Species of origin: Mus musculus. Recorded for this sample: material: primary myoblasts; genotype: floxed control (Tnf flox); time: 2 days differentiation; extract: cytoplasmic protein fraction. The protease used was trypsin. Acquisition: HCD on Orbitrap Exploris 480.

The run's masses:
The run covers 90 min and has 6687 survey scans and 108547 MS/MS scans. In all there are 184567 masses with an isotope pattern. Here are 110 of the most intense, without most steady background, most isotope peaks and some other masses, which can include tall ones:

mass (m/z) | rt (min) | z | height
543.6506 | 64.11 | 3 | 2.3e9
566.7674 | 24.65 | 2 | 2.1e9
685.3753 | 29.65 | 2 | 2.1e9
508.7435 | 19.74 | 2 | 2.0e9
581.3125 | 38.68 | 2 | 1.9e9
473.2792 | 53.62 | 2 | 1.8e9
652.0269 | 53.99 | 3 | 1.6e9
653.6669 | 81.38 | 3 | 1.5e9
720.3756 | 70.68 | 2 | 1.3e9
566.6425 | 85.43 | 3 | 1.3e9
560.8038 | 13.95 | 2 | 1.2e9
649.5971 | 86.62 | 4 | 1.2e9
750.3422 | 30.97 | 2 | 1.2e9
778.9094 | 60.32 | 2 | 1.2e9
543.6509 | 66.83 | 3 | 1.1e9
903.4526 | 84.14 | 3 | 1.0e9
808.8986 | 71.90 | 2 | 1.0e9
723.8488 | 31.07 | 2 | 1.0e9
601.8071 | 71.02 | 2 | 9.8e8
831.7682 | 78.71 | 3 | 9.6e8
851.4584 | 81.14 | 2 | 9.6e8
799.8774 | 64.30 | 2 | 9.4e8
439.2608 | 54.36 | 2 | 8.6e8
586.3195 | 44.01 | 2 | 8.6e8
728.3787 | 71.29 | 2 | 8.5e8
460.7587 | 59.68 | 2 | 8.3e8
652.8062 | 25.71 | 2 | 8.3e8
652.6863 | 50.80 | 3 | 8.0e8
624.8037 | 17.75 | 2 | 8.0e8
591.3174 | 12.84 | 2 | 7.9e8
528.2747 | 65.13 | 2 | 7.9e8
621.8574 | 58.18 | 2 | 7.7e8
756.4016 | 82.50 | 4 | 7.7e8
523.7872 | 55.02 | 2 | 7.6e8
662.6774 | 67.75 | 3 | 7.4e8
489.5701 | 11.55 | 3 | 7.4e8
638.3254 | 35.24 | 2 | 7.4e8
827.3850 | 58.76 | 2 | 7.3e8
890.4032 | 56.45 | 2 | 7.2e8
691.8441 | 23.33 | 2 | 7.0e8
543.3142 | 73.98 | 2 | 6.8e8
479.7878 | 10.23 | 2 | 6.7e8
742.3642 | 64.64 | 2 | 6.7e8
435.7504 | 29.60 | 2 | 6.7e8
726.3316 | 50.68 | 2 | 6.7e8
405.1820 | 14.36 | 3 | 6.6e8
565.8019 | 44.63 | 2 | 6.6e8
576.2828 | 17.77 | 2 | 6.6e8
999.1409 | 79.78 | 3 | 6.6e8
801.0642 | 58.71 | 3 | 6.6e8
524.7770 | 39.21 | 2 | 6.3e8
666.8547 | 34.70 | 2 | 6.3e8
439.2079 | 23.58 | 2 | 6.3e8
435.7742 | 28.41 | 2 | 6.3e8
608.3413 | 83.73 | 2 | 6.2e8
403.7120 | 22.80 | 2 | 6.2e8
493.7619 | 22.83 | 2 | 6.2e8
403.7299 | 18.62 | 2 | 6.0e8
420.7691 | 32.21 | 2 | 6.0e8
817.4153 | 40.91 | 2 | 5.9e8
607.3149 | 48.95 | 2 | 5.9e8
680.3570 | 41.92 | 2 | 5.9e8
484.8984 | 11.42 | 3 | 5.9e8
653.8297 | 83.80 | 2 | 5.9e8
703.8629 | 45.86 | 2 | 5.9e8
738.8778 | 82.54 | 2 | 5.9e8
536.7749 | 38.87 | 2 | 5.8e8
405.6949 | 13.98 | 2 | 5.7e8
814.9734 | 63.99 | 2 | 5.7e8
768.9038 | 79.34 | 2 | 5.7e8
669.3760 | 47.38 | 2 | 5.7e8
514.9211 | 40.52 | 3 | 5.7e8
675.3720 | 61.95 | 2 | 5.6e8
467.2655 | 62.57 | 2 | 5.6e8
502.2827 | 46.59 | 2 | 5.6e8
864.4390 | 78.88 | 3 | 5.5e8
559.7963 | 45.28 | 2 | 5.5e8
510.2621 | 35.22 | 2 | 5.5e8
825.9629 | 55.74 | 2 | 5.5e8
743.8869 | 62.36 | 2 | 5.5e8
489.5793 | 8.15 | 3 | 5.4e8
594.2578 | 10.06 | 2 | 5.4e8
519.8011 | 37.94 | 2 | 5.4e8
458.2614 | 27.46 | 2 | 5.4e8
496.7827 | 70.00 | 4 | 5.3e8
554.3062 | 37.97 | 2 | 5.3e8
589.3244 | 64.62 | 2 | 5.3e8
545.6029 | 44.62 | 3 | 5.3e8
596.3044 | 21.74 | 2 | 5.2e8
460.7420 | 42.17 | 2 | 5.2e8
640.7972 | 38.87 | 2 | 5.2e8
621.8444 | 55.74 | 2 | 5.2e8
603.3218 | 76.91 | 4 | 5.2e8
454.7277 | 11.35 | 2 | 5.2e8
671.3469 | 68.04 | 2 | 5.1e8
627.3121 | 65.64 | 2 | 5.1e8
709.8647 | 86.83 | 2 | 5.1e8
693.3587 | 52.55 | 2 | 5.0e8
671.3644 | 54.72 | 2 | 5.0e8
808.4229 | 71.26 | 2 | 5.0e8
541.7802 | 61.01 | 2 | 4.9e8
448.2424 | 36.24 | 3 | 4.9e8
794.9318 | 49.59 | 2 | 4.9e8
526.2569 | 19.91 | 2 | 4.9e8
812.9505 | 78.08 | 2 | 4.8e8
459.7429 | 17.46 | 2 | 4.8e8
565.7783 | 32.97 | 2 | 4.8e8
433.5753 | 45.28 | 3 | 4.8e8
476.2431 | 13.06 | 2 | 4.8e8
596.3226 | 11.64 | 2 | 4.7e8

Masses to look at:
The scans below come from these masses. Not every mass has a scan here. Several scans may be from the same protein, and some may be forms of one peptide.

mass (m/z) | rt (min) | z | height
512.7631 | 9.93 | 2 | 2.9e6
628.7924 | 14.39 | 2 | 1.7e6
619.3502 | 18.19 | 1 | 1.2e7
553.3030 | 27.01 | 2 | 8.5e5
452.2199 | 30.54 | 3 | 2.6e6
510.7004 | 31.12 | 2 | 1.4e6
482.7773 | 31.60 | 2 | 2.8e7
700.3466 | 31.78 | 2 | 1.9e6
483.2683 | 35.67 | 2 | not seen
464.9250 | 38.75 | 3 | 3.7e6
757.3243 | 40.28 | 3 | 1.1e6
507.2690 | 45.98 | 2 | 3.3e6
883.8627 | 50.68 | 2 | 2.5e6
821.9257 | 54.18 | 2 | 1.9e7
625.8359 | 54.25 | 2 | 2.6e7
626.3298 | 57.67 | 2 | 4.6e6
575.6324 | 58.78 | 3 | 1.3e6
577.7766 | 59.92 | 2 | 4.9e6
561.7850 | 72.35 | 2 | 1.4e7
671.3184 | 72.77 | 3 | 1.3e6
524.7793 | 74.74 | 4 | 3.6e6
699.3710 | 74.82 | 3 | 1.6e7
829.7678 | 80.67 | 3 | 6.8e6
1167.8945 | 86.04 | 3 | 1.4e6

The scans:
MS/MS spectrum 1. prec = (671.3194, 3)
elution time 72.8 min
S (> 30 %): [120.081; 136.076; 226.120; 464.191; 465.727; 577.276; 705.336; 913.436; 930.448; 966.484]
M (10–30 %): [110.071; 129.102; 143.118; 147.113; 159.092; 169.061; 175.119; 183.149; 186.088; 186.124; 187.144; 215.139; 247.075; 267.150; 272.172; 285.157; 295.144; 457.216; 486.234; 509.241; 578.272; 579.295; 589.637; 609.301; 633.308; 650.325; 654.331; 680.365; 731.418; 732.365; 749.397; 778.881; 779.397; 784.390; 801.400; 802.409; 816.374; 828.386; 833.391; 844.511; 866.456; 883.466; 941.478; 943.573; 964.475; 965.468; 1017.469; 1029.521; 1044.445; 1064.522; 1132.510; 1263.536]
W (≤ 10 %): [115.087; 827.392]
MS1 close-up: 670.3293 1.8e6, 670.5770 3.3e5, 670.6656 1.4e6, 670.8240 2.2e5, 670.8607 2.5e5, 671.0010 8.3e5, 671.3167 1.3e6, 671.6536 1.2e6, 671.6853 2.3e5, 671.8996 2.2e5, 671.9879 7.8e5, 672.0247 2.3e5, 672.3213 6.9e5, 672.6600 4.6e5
Peak annotations:
* 175.119 = y1
* 464.191 = y3
* 577.276 = y4
* 705.336 = y5
* 833.391 = y6
* 930.448 = y7
* 465.727 = y7^2
* 1017.469 = y8
* 509.241 = y8^2
* 1132.510 = y9
* 1263.536 = y10
* 295.144 = b2
* 579.295 = b5
* 650.325 = b6
* 749.397 = b7
* 816.374 = y6-NH3
* 913.436 = y7-NH3
* 457.216 = y7-NH3^2
* 633.308 = b6-NH3
* 732.365 = b7-NH3
* 267.150 = a2
* 226.120 = int. PQ
* 247.075 = int. MD
* 285.157 = int. GNL
* 120.081 = imm(F)
Putative peptide: FFGNLAVMDSPQQIC(cam)ER (confident, 99%)

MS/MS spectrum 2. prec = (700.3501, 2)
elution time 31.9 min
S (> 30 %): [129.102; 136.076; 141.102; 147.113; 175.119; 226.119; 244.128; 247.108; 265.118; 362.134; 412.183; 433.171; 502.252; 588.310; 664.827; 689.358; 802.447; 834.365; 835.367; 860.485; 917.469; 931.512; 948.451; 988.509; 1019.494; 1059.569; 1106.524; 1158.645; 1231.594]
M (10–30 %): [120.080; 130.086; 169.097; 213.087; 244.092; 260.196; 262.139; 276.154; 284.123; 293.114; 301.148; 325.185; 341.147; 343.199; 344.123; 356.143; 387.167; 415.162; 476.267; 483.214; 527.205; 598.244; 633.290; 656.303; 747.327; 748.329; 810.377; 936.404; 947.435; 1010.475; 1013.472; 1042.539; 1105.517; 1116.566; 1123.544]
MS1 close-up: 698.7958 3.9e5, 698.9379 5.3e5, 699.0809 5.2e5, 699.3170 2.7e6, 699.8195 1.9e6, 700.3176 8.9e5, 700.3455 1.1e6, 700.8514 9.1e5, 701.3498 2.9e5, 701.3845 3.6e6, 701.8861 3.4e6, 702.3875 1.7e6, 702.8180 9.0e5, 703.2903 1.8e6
Peak annotations:
* 175.119 = y1
* 588.310 = y6
* 689.358 = y7
* 802.447 = y8
* 917.469 = y9
* 988.509 = y10
* 1116.566 = y11
* 1231.594 = y12
* 664.827 = y13^2
* 169.097 = b2
* 284.123 = b3
* 412.183 = b4
* 598.244 = b6
* 141.102 = a2
* 341.147 = int. PDQ
Putative peptide: APDQADLTGGALDR (fairly confident, 90%)
Likely also present: EYSALSNMPEEK (2+, m/z 699.32): y1 147.113, y2 276.154, b2 293.114, y4 502.252, y5 633.290, y7 834.365, y10 1105.517

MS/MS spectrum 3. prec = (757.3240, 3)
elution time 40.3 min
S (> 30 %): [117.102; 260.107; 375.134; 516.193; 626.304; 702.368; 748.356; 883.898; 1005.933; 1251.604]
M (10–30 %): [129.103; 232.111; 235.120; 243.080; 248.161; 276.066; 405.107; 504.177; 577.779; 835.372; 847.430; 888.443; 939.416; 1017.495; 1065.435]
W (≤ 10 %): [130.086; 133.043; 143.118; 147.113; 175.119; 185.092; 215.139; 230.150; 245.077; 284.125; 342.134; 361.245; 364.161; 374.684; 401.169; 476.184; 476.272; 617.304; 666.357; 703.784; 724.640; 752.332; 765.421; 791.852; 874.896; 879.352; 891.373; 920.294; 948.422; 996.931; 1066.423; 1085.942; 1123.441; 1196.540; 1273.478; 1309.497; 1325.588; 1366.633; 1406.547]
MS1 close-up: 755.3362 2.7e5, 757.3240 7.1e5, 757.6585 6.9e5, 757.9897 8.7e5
Peak annotations:
* 147.113 = y1
* 248.161 = y2
* 361.245 = y3
* 476.272 = y4
* 702.368 = y6
* 888.443 = y7
* 1017.495 = y8
* 577.779 = y9^2
* 1251.604 = y10
* 626.304 = y10^2
* 1366.633 = y11
* 791.852 = y13^2
* 835.372 = y14^2
* 883.898 = y15^2
* 948.422 = y16^2
* 1005.933 = y17^2
* 1085.942 = y18^2
* 260.107 = b2
* 375.134 = b3
* 504.177 = b4
* 129.103 = y1-H2O
* 130.086 = y1-NH3
* 230.150 = y2-H2O
* 617.304 = y10-H2O^2
* 874.896 = y15-H2O^2
* 939.416 = y16-H2O^2
* 996.931 = y17-H2O^2
* 232.111 = a2
* 476.184 = a4
* 185.092 = int. PS
* 215.139 = int. IT
* 235.120 = int. PH
* 245.077 = int. DE
* 276.066 = int. C(cam)D
* 364.161 = int. PHE
* 401.169 = int. EPSS
* 405.107 = int. C(cam)DE
* 516.193 = int. PSSED
* 133.043 = imm(C(cam))
Putative peptide: VC(cam)DEPSSEDPHEWPEDITK (confident, 99%)

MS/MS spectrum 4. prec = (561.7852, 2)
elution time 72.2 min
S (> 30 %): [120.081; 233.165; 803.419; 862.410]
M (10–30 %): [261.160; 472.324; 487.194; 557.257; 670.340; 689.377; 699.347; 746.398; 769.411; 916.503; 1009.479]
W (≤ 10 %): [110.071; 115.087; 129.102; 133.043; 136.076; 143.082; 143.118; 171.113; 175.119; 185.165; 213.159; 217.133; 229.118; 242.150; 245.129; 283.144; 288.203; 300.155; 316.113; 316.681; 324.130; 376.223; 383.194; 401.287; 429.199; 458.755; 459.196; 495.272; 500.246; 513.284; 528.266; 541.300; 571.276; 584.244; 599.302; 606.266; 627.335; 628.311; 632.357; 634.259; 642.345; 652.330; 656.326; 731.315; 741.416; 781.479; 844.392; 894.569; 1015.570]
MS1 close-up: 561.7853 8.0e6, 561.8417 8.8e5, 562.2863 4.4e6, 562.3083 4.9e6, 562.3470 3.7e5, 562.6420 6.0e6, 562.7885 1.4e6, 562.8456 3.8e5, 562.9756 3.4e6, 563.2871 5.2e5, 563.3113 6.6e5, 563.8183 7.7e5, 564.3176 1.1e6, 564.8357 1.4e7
Peak annotations: no ion series assigned
Putative peptide: unassigned

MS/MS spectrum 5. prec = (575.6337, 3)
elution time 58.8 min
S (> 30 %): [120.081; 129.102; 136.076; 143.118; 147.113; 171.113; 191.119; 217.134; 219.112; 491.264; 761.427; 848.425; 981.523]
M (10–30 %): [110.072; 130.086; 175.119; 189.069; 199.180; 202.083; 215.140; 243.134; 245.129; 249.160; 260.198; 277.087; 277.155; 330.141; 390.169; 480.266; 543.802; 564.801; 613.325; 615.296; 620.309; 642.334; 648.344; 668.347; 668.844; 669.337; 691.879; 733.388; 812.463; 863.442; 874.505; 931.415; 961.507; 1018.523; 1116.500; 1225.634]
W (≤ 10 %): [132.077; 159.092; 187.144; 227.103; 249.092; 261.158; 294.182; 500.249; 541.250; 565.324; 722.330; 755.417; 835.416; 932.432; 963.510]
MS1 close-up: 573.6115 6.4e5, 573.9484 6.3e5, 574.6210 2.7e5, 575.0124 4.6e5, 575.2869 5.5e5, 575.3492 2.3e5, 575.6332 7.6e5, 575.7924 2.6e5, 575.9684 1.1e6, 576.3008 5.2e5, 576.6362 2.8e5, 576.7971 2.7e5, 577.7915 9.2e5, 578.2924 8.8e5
Peak annotations:
* 147.113 = y1
* 260.198 = y2
* 642.334 = y6
* 755.417 = y7
* 981.523 = y9
* 491.264 = y9^2
* 564.801 = y10^2
* 1225.634 = y11
* 613.325 = y11^2
* 171.113 = b2
* 500.249 = b5
* 129.102 = y1-H2O
* 130.086 = y1-NH3
* 963.510 = y9-H2O
* 668.347 = y12-H2O^2
* 668.844 = y12-NH3^2
* 143.118 = a2
* 202.083 = int. SN
* 215.140 = int. EL-CO
* 217.134 = int. PF-CO
* 227.103 = int. PE
* 243.134 = int. EL
* 245.129 = int. PF
* 330.141 = int. SNQ
* 110.072 = imm(H)
* 120.081 = imm(F)
Putative peptide: GISNQPFPELHCAALK (confident, 99%)

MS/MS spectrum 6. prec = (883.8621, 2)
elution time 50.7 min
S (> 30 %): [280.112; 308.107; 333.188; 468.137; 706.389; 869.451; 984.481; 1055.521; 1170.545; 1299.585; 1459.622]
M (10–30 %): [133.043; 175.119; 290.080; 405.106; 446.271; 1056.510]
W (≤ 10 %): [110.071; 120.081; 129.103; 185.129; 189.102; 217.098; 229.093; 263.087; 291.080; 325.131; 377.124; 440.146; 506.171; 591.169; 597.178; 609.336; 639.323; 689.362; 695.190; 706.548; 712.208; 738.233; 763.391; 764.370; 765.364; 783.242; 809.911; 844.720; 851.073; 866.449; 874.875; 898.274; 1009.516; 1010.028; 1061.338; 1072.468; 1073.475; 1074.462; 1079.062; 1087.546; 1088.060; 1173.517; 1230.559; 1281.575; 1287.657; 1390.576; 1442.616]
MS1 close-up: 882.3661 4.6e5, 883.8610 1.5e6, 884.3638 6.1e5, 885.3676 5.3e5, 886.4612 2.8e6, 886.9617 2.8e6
Peak annotations:
* 175.119 = y1
* 333.188 = y3
* 446.271 = y4
* 609.336 = y5
* 706.389 = y6
* 869.451 = y7
* 984.481 = y8
* 1055.521 = y9
* 1170.545 = y10
* 1299.585 = y11
* 1459.622 = y12
* 308.107 = b2
* 468.137 = b3
* 597.178 = b4
* 712.208 = b5
* 783.242 = b6
* 898.274 = b7
* 1061.338 = b8
* 689.362 = y6-NH3
* 1281.575 = y11-H2O
* 133.043 = a1
* 280.112 = a2
* 440.146 = a3
* 290.080 = int. C(cam)E
* 405.106 = int. C(cam)ED
* 120.081 = imm(F)
Putative peptide: C(cam)FC(cam)EDADYPYLGTR (confident, 99%)

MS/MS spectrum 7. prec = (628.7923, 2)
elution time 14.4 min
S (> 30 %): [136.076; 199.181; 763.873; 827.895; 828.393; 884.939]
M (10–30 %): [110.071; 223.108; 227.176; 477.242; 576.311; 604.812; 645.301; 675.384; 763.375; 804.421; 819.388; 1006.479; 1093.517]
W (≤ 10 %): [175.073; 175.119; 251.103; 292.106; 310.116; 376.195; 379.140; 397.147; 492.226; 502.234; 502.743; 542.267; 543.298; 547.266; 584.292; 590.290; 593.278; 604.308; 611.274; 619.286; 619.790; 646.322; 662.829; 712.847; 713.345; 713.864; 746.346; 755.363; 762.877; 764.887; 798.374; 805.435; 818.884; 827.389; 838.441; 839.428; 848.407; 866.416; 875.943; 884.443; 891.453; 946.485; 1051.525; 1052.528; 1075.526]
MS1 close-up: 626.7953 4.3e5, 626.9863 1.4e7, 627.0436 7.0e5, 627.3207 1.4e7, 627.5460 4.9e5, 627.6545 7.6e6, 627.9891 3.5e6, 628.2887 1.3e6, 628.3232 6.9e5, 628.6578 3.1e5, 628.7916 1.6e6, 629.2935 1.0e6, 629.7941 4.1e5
Peak annotations:
* 645.301 = y6
* 746.346 = y7
* 542.267 = y10^2
* 310.116 = b3
* 397.147 = b4
* 611.274 = b6
* 502.234 = b10^2
* 292.106 = b3-H2O
* 379.140 = b4-H2O
* 492.226 = b5-H2O
* 619.286 = parent-H2O^2
* 110.071 = imm(H)
* 136.076 = imm(Y)
* 619.790 = parent-H2O^2 iso1
Putative peptide: GDHSLTPGTHYA picked at isotope +1 (fairly confident, 95%)

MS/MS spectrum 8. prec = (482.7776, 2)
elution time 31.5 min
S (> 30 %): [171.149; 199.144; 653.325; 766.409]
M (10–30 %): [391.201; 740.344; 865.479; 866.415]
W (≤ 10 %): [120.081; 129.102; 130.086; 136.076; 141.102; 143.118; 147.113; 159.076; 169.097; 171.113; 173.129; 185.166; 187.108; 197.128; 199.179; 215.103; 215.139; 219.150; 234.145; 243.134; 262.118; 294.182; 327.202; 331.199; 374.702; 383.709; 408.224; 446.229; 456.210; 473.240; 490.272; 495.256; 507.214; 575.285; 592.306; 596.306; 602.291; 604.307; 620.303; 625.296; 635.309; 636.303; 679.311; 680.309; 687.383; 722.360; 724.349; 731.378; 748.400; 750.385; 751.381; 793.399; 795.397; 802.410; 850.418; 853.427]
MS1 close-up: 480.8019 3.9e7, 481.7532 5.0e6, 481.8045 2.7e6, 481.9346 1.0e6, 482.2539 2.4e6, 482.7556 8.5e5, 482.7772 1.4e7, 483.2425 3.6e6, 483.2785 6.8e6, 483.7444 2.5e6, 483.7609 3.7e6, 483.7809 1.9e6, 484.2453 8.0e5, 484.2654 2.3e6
Peak annotations:
* 147.113 = y1
* 294.182 = y2
* 408.224 = y3
* 495.256 = y4
* 596.306 = y5
* 653.325 = y6
* 766.409 = y7
* 383.709 = y7^2
* 865.479 = y8
* 199.144 = b2
* 129.102 = y1-H2O
* 130.086 = y1-NH3
* 391.201 = y3-NH3
* 635.309 = y6-H2O
* 636.303 = y6-NH3
* 748.400 = y7-H2O
* 374.702 = y7-H2O^2
* 171.149 = a2
* 143.118 = int. LG-CO
* 159.076 = int. GT
* 171.113 = int. LG
* 262.118 = int. NF
* 120.081 = imm(F)
Putative peptide: VVLGTSNFK (confident, 99%)

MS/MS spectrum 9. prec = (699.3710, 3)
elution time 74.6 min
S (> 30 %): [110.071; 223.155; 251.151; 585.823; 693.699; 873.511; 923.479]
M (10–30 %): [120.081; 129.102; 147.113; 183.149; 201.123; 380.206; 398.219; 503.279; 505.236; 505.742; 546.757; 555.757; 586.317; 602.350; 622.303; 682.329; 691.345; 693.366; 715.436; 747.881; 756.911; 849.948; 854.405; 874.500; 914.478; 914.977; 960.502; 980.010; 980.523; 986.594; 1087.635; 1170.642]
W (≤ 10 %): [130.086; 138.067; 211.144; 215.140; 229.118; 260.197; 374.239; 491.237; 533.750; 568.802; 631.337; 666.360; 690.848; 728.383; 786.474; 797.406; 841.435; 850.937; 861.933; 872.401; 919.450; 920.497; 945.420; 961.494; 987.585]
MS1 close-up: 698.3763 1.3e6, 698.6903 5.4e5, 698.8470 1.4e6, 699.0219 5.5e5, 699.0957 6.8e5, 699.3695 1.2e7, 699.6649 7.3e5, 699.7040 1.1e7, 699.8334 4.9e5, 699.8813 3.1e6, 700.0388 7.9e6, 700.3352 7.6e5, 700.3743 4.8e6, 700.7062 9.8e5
Peak annotations:
* 147.113 = y1
* 260.197 = y2
* 374.239 = y3
* 503.279 = y4
* 602.350 = y5
* 715.436 = y6
* 786.474 = y7
* 873.511 = y8
* 986.594 = y9
* 1087.635 = y10
* 728.383 = y14^2
* 756.911 = y15^2
* 849.948 = y16^2
* 923.479 = y17^2
* 980.010 = y18^2
* 251.151 = b2
* 398.219 = b3
* 872.401 = b8
* 505.236 = b9^2
* 555.757 = b10^2
* 691.345 = b13^2
* 747.881 = b14^2
* 797.406 = b15^2
* 861.933 = b16^2
* 129.102 = y1-H2O
* 130.086 = y1-NH3
* 841.435 = y16-NH3^2
* 914.478 = y17-H2O^2
* 914.977 = y17-NH3^2
* 380.206 = b3-H2O
* 854.405 = b8-H2O
* 546.757 = b10-H2O^2
* 682.329 = b13-H2O^2
* 223.155 = a2
* 693.366 = parent-H2O^3
* 693.699 = parent-NH3^3
* 201.123 = int. LS
* 215.140 = int. TL
* 229.118 = int. VE
* 110.071 = imm(H)
* 120.081 = imm(F)
* 505.742 = b9^2 iso1
Putative peptide: HIFWGSGSHTLSALVENLK (confident, 99%)

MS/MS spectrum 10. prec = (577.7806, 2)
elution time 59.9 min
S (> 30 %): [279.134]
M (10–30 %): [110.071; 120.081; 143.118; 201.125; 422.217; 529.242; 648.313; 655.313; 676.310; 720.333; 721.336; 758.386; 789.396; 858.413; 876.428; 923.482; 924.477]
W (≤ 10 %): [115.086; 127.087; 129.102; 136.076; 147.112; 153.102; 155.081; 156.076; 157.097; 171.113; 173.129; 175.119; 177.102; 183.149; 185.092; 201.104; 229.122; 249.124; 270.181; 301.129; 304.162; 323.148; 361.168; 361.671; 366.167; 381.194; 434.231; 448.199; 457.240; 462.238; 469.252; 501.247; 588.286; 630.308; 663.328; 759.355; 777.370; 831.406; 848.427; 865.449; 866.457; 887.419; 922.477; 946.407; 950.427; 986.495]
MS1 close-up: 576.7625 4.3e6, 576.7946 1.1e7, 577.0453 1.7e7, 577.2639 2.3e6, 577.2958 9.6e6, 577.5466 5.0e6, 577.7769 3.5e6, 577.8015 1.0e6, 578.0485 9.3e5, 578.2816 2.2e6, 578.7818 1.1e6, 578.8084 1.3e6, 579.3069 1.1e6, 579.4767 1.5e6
Peak annotations:
* 279.134 = y2
* 366.167 = y3
* 229.122 = b2
* 529.242 = b4
* 676.310 = b5
* 789.396 = b6
* 876.428 = b7
* 858.413 = b7-H2O
* 201.125 = a2
* 501.247 = a4
* 648.313 = a5
* 848.427 = a7
* 157.097 = int. SP-CO
* 185.092 = int. SP
* 301.129 = int. YH
* 448.199 = int. YHF
* 110.071 = imm(H)
* 120.081 = imm(F)
* 136.076 = imm(Y)
Putative peptide: VEYHFLSPY (confident, 98%)

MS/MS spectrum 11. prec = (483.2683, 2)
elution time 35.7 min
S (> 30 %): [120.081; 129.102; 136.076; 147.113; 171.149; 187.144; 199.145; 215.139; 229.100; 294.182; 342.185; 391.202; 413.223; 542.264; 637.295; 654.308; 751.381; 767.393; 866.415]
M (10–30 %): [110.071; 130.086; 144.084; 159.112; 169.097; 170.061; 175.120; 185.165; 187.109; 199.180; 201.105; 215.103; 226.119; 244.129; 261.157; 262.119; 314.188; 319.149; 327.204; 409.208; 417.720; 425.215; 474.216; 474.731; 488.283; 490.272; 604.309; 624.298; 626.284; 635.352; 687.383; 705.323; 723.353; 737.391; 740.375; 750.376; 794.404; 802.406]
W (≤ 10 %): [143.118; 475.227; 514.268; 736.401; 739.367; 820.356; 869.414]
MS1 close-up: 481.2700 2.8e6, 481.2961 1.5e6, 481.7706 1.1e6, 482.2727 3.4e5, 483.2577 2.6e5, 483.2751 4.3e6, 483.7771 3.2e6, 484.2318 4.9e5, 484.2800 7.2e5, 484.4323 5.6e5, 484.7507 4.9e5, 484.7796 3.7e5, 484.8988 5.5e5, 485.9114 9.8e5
Relative to scan 8, this peptide measures about 0.98 Da heavier. The peaks in common include scan 8's b2, y1 and y2. Shifted by that mass: scan 8's y3 to 409.208, y6 to 654.308, y7 to 767.393.
Peak annotations:
* 147.113 = y1
* 294.182 = y2
* 409.208 = y3
* 654.308 = y6
* 767.393 = y7
* 199.145 = b2
* 129.102 = y1-H2O
* 130.086 = y1-NH3
* 802.406 = b8-NH3
* 171.149 = a2
* 120.081 = imm(F)
Putative peptide: VVLGTSN(deam)FK (confident, 98%)

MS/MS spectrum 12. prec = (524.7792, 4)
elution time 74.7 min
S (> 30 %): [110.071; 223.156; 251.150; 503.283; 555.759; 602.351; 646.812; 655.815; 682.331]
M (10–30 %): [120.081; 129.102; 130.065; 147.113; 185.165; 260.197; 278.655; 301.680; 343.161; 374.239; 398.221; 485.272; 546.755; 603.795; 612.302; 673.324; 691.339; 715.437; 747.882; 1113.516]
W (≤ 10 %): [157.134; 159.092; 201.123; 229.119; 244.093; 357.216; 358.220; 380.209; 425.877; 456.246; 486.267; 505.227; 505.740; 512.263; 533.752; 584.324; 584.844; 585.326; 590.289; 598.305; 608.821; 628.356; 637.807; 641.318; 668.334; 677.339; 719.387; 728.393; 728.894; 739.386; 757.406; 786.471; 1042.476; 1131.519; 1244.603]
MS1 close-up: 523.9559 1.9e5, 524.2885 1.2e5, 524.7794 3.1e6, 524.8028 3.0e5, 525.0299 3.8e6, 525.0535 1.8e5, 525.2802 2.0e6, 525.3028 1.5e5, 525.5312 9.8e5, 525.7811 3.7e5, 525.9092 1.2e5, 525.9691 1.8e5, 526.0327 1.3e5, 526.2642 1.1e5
The same neutral mass as scan 9, in a different charge state and at about the same time. Recurring here: scan 9's y1, y2, y3, y4, y5, y6, y7 and y14^2.
Peak annotations:
* 147.113 = y1
* 260.197 = y2
* 374.239 = y3
* 503.283 = y4
* 602.351 = y5
* 301.680 = y5^2
* 715.437 = y6
* 358.220 = y6^2
* 786.471 = y7
* 728.393 = y14^2
* 251.150 = b2
* 398.221 = b3
* 641.318 = b5
* 555.759 = b10^2
* 612.302 = b11^2
* 655.815 = b12^2
* 691.339 = b13^2
* 747.882 = b14^2
* 129.102 = y1-H2O
* 357.216 = y3-NH3
* 485.272 = y4-H2O
* 585.326 = y5-NH3
* 719.387 = y14-H2O^2
* 380.209 = b3-H2O
* 546.755 = b10-H2O^2
* 646.812 = b12-H2O^2
* 682.331 = b13-H2O^2
* 223.156 = a2
* 201.123 = int. LS
* 229.119 = int. VE
* 244.093 = int. EN
* 343.161 = int. VEN
* 456.246 = int. LVEN
* 110.071 = imm(H)
* 120.081 = imm(F)
* 159.092 = imm(W)
* 728.894 = y14^2 iso1
Putative peptide: HIFWGSGSHTLSALVENLK (confident, 99%)

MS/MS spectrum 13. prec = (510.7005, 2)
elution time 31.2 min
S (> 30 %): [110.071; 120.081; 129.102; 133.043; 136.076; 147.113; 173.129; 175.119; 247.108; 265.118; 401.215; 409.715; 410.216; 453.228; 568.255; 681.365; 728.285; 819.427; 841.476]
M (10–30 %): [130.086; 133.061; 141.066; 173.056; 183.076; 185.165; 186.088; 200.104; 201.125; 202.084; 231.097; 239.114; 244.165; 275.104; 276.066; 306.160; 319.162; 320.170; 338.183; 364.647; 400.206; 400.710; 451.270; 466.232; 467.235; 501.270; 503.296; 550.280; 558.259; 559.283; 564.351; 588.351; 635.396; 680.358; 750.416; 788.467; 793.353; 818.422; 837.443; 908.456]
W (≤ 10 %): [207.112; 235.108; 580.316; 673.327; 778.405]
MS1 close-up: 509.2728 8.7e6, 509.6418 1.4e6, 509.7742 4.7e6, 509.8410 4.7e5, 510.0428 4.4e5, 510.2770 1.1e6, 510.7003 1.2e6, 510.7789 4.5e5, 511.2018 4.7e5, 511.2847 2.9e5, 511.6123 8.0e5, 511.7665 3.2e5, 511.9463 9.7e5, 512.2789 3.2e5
Peak annotations:
* 175.119 = y1
* 306.160 = y2
* 453.228 = y3
* 568.255 = y4
* 728.285 = y5
* 364.647 = y5^2
* 275.104 = b2-H2O
* 265.118 = a2
* 120.081 = imm(F)
* 133.043 = imm(C(cam))
* 136.076 = imm(Y)
Putative peptide: EYC(cam)DFMR (confident, 99%)
Likely also present: SLHTLFGDK (2+, m/z 509.27): y1 147.113, b2 201.125, y3 319.162, b3 338.183, y4 466.232, y6 680.358

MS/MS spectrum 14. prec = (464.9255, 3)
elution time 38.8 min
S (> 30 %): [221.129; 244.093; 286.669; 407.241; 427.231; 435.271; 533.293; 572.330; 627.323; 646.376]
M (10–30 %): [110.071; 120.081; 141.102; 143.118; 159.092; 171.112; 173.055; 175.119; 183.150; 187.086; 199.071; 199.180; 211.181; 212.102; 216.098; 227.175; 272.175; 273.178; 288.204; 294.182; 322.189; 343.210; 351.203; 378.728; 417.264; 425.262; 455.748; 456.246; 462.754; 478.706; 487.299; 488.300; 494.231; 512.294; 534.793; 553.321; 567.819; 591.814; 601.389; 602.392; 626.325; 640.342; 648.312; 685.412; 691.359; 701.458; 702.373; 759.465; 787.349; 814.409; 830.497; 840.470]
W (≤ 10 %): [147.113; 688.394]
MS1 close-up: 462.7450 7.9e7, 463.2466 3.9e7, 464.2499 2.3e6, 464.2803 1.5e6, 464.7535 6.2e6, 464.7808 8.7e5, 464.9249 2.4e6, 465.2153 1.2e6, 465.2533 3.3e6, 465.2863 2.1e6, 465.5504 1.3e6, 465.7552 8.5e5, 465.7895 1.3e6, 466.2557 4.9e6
Peak annotations:
* 175.119 = y1
* 288.204 = y2
* 425.262 = y3
* 553.321 = y4
* 840.470 = y7
* 534.793 = y9^2
* 591.814 = y10^2
* 427.231 = y11^3
* 183.150 = a2
* 110.071 = imm(H)
Putative peptide: LPNEVSSLQHLR (fairly confident, 90%)

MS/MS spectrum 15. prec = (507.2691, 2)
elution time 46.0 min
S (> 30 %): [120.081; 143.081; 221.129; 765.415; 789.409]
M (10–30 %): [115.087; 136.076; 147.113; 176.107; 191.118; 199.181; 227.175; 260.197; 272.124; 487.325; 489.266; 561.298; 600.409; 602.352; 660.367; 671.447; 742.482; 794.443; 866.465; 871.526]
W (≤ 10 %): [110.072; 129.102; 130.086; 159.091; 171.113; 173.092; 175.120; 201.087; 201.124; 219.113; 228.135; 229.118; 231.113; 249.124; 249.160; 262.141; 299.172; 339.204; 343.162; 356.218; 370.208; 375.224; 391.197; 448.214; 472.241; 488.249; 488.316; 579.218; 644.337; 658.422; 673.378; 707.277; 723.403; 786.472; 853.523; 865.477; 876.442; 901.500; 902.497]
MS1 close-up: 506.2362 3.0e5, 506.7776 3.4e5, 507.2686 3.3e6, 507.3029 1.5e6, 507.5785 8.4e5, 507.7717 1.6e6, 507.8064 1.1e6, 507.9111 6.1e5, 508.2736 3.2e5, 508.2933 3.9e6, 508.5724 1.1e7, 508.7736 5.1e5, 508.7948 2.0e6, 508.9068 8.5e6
Peak annotations:
* 147.113 = y1
* 262.141 = y2
* 375.224 = y3
* 489.266 = y4
* 602.352 = y5
* 765.415 = y6
* 866.465 = y7
* 249.124 = b2
* 129.102 = y1-H2O
* 130.086 = y1-NH3
* 472.241 = y4-NH3
* 231.113 = b2-H2O
* 221.129 = a2
* 343.162 = int. NLD
* 391.197 = int. YIN
* 120.081 = imm(F)
* 136.076 = imm(Y)
Putative peptide: FTYINLDK (confident, 99%)

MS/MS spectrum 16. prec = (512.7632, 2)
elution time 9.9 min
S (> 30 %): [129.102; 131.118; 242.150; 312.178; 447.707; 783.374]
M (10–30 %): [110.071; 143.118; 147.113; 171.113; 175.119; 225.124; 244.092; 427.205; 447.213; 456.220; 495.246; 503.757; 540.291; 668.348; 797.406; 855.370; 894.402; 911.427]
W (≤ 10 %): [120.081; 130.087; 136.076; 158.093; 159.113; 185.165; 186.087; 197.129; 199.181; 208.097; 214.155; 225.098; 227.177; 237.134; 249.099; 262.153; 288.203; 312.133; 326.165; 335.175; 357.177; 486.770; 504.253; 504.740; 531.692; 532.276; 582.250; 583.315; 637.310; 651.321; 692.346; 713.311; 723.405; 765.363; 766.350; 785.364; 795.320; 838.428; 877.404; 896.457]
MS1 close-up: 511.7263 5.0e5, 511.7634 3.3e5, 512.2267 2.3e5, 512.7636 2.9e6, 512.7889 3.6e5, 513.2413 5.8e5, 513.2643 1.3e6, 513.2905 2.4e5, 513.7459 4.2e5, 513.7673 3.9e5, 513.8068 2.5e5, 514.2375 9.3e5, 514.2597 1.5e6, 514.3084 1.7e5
Peak annotations:
* 175.119 = y1
* 312.178 = y2
* 427.205 = y3
* 540.291 = y4
* 668.348 = y5
* 783.374 = y6
* 911.427 = y7
* 456.220 = y7^2
* 242.150 = b2
* 357.177 = b3
* 158.093 = y1-NH3
* 651.321 = y5-NH3
* 326.165 = y5-NH3^2
* 765.363 = y6-H2O
* 766.350 = y6-NH3
* 894.402 = y7-NH3
* 447.213 = y7-H2O^2
* 447.707 = y7-NH3^2
* 225.124 = b2-NH3
* 214.155 = a2
* 503.757 = parent-H2O^2
* 504.253 = parent-NH3^2
* 244.092 = int. QD
* 110.071 = imm(H)
Putative peptide: LQDQLDHR (confident, 99%)

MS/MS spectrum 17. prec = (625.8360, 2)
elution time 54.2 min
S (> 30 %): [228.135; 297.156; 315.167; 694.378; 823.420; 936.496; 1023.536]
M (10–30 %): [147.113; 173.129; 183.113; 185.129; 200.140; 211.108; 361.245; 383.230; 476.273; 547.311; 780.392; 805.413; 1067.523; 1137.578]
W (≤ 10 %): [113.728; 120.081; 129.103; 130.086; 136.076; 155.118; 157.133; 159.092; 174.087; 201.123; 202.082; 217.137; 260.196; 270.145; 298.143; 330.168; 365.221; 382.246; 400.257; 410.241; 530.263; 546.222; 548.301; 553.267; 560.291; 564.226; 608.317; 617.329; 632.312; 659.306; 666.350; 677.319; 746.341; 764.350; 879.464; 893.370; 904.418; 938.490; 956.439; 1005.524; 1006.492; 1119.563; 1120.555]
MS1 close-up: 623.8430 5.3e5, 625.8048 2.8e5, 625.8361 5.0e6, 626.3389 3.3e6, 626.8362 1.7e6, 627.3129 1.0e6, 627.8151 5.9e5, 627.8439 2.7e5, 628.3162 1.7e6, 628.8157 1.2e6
Peak annotations:
* 147.113 = y1
* 260.196 = y2
* 361.245 = y3
* 476.273 = y4
* 547.311 = y5
* 694.378 = y6
* 823.420 = y7
* 936.496 = y8
* 1023.536 = y9
* 1137.578 = y10
* 228.135 = b2
* 315.167 = b3
* 129.103 = y1-H2O
* 130.086 = y1-NH3
* 805.413 = y7-H2O
* 1005.524 = y9-H2O
* 1119.563 = y10-H2O
* 1120.555 = y10-NH3
* 560.291 = y10-H2O^2
* 211.108 = b2-NH3
* 297.156 = b3-H2O
* 298.143 = b3-NH3
* 410.241 = b4-H2O
* 200.140 = a2
* 173.129 = int. SI-CO
* 174.087 = int. NS-CO
* 183.113 = int. SI-H2O
* 201.123 = int. SI
* 202.082 = int. NS
* 330.168 = int. SIE
* 120.081 = imm(F)
Putative peptide: LNSIEFADTIK (confident, 99%)

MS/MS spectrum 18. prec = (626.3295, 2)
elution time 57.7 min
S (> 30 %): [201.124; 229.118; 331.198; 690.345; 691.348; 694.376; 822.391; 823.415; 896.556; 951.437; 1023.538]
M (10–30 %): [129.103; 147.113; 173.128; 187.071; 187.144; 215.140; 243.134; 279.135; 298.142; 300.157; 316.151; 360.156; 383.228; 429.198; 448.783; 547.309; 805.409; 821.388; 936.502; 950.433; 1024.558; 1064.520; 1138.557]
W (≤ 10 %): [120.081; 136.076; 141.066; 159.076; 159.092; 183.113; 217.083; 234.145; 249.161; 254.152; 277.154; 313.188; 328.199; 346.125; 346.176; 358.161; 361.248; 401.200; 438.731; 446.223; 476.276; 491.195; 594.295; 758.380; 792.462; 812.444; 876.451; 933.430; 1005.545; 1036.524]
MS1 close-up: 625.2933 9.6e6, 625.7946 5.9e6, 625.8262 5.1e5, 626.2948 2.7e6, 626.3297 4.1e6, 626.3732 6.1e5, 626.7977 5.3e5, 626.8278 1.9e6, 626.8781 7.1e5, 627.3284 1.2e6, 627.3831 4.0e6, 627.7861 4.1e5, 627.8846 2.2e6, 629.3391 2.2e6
Against scan 17, this peptide measures about 0.99 Da heavier. Recurring here: that scan's y1, y3, y4, y5, y6, y7, y8 and y9. Shifted by that mass: that scan's b2 to 229.118, b3 to 316.151, y10 to 1138.557.
Peak annotations:
* 147.113 = y1
* 361.248 = y3
* 476.276 = y4
* 547.309 = y5
* 694.376 = y6
* 823.415 = y7
* 936.502 = y8
* 1023.538 = y9
* 1138.557 = y10
* 229.118 = b2
* 316.151 = b3
* 129.103 = y1-H2O
* 805.409 = y7-H2O
* 298.142 = b3-H2O
* 758.380 = b7-H2O
* 201.124 = a2
* 401.200 = int. ADTI
* 120.081 = imm(F)
Putative peptide: LN(deam)SIEFADTIK (confident, 99%)

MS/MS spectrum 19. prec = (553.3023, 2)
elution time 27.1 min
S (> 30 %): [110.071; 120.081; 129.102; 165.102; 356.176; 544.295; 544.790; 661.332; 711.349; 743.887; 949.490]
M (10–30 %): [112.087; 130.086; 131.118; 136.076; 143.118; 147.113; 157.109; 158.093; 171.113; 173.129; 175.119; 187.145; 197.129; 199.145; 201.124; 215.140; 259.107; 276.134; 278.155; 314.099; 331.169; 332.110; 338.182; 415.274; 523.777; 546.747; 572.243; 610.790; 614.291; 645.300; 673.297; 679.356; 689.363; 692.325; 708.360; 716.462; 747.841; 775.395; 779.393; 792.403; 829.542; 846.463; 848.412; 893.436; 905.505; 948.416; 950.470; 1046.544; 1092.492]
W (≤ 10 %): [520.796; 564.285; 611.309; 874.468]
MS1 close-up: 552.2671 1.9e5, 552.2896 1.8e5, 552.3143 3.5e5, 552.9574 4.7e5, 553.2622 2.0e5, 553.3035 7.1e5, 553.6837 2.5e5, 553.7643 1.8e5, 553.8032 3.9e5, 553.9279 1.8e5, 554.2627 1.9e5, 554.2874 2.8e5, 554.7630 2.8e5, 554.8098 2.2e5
Peak annotations:
* 175.119 = y1
* 689.363 = y7
* 949.490 = y9
* 775.395 = b7
* 874.468 = b8
* 157.109 = y1-H2O
* 158.093 = y1-NH3
* 846.463 = a8
* 544.295 = parent-H2O^2
* 544.790 = parent-NH3^2
* 112.087 = imm(R-NH3)
* 136.076 = imm(Y)
Putative peptide: RPYGLGMVGR (fairly confident, 85%)

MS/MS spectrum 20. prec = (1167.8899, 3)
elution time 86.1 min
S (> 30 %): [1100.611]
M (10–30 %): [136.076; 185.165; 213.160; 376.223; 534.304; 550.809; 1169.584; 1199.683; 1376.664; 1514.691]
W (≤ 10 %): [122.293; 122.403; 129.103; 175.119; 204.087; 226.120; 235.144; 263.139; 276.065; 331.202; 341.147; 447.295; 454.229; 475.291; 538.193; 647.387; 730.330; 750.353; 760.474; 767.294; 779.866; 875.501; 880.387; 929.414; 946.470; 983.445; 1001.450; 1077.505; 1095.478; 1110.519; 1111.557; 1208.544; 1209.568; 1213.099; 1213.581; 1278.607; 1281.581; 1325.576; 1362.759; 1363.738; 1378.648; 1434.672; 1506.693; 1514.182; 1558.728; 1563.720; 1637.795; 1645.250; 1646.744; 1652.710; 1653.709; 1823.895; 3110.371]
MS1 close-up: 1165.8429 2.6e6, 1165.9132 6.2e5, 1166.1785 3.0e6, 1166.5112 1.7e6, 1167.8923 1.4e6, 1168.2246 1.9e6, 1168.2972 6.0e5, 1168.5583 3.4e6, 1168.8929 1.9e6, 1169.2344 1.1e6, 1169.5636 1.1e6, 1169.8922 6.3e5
Peak annotations:
* 175.119 = y1
* 534.304 = y4
* 647.387 = y5
* 760.474 = y6
* 875.501 = y7
* 1100.611 = y9
* 550.809 = y9^2
* 1199.683 = y10
* 1362.759 = y11
* 1823.895 = y16
* 1213.099 = y21^2
* 1278.607 = y22^2
* 1376.664 = y24^2
* 1514.182 = y26^2
* 1645.250 = y28^2
* 213.160 = b2
* 376.223 = b3
* 475.291 = b4
* 750.353 = b6
* 946.470 = b8
* 1077.505 = b9
* 1563.720 = b13
* 185.165 = a2
* 447.295 = a4
* 226.120 = int. PQ
* 235.144 = int. VY-CO
* 263.139 = int. VY
* 276.065 = int. C(cam)D
* 341.147 = int. PQD
* 454.229 = int. PQDL
* 538.193 = int. YVC(cam)D
* 136.076 = imm(Y)
* 1514.691 = y26^2 iso1
Putative peptide: LVYVC(cam)DPVMGDKWN(deam)GEGSMYVPQDLLPVYR (tentative, 45%)

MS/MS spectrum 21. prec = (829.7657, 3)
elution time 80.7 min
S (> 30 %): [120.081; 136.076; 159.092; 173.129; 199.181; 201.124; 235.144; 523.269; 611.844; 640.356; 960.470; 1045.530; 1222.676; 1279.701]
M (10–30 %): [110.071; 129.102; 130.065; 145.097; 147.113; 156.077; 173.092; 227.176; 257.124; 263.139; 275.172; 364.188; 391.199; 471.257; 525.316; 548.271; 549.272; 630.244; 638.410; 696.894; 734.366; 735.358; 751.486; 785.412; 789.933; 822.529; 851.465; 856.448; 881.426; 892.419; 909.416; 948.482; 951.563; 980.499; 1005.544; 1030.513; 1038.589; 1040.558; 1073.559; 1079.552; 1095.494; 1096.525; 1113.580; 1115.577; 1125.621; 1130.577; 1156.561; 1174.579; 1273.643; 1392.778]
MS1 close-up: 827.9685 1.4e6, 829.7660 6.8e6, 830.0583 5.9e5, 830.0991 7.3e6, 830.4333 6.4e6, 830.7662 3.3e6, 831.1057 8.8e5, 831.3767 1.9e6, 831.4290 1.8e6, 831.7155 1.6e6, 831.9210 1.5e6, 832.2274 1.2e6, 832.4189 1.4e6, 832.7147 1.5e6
Peak annotations:
* 147.113 = y1
* 275.172 = y3
* 525.316 = y5
* 638.410 = y6
* 751.486 = y7
* 822.529 = y8
* 951.563 = y9
* 1038.589 = y10
* 1125.621 = y11
* 1222.676 = y12
* 611.844 = y12^2
* 1279.701 = y13
* 640.356 = y13^2
* 1392.778 = y14
* 696.894 = y14^2
* 789.933 = y15^2
* 263.139 = b2
* 391.199 = b3
* 909.416 = b7
* 1095.494 = b8
* 129.102 = y1-H2O
* 201.124 = y2-NH3
* 235.144 = a2
* 199.181 = int. LI-CO
* 227.176 = int. LI
* 257.124 = int. QQ
* 110.071 = imm(H)
* 120.081 = imm(F)
* 136.076 = imm(Y)
* 159.092 = imm(W)
Putative peptide: YVQQENFWIGPSSEALIHLGAK (confident, 99%)

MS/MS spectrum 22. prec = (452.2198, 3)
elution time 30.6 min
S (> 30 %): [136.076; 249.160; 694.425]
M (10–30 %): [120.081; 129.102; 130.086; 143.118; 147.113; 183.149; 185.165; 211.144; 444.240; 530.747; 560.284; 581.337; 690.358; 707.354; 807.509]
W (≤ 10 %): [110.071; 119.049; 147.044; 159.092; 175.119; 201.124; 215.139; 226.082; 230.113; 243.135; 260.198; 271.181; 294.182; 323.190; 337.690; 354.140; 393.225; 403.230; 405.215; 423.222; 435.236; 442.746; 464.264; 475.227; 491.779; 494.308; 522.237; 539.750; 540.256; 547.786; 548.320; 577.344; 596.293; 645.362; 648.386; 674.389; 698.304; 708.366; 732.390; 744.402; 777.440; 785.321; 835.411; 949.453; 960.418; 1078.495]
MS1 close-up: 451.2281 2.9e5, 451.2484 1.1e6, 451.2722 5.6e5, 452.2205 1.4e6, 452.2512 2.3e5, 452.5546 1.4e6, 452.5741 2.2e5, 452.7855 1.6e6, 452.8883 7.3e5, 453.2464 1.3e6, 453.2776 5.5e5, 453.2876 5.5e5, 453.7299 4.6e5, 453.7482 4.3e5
Peak annotations:
* 147.113 = y1
* 294.182 = y2
* 423.222 = y3
* 560.284 = y4
* 707.354 = y5
* 835.411 = y6
* 949.453 = y7
* 475.227 = y7^2
* 1078.495 = y8
* 539.750 = y8^2
* 596.293 = y9^2
* 129.102 = y1-H2O
* 130.086 = y1-NH3
* 405.215 = y3-H2O
* 530.747 = y8-H2O^2
* 522.237 = b8-H2O^2
* 249.160 = a2
* 215.139 = int. IE-CO
* 243.135 = int. IE
* 110.071 = imm(H)
* 120.081 = imm(F)
* 136.076 = imm(Y)
* 540.256 = y8^2 iso1
Putative peptide: YIENQFHEFK (confident, 99%)

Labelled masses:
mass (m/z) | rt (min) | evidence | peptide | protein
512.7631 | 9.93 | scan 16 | LQDQLDHR | Orai1
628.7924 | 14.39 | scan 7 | GDHSLTPGTHYA picked at isotope +1 | Orai1
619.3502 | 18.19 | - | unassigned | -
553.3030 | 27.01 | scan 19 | RPYGLGMVGR | Rhbdf1
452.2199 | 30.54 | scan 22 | YIENQFHEFK | Tfrc
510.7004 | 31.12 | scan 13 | EYC(cam)DFMR | Rhbdf1
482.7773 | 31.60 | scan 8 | VVLGTSNFK | Tfrc
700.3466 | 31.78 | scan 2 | APDQADLTGGALDR | Rhbdf1
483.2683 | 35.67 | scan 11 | VVLGTSN(deam)FK | Tfrc
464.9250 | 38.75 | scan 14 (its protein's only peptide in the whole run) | LPNEVSSLQHLR | Lrrc20 (rests on one peptide)
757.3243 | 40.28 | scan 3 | VC(cam)DEPSSEDPHEWPEDITK | Rhbdf1
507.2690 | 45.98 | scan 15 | FTYINLDK | Tfrc
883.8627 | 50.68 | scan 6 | C(cam)FC(cam)EDADYPYLGTR | Tfrc
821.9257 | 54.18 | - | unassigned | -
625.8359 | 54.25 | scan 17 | LNSIEFADTIK | Tfrc
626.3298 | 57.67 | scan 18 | LN(deam)SIEFADTIK | Tfrc
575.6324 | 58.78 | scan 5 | GISNQPFPELHCAALK | Psmd5
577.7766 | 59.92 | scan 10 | VEYHFLSPY | Tfrc
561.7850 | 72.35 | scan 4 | unassigned | -
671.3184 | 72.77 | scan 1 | FFGNLAVMDSPQQIC(cam)ER | Psmd5
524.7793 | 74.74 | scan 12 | HIFWGSGSHTLSALVENLK | Tfrc
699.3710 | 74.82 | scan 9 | HIFWGSGSHTLSALVENLK | Tfrc
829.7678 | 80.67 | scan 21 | YVQQENFWIGPSSEALIHLGAK | Rhbdf1
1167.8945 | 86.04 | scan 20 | LVYVC(cam)DPVMGDKWN(deam)GEGSMYVPQDLLPVYR (only a guess) | Pdxk, if the peptide is right

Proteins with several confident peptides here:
- Scans 1 and 5: 2 peptides of 26S proteasome non-ATPase regulatory subunit 5 (Psmd5, Q8BJY1). These scans cover residues 276-292 and 401-416 of its 504 residues.
- Scans 2, 3, 13, 19 and 21: 5 peptides of Inactive rhomboid protein 1 (Rhbdf1, Q6PIX5). These scans cover residues 295-308, 370-379, 454-475, 555-573 and 614-620 of its 856 residues.
- Scans 6, 8, 9, 10, 11, 12, 15, 17, 18 and 22: 7 peptides of Transferrin receptor protein 1 (Tfrc, Q62351). These scans cover residues 137-147, 170-179, 482-498, 559-572, 684-692 and 702-720 of its 763 residues.
- Scans 7 and 16: 2 peptides of Calcium release-activated calcium channel protein 1 (Orai1, Q8BWG9). These scans cover residues 285-304 of its 304 residues.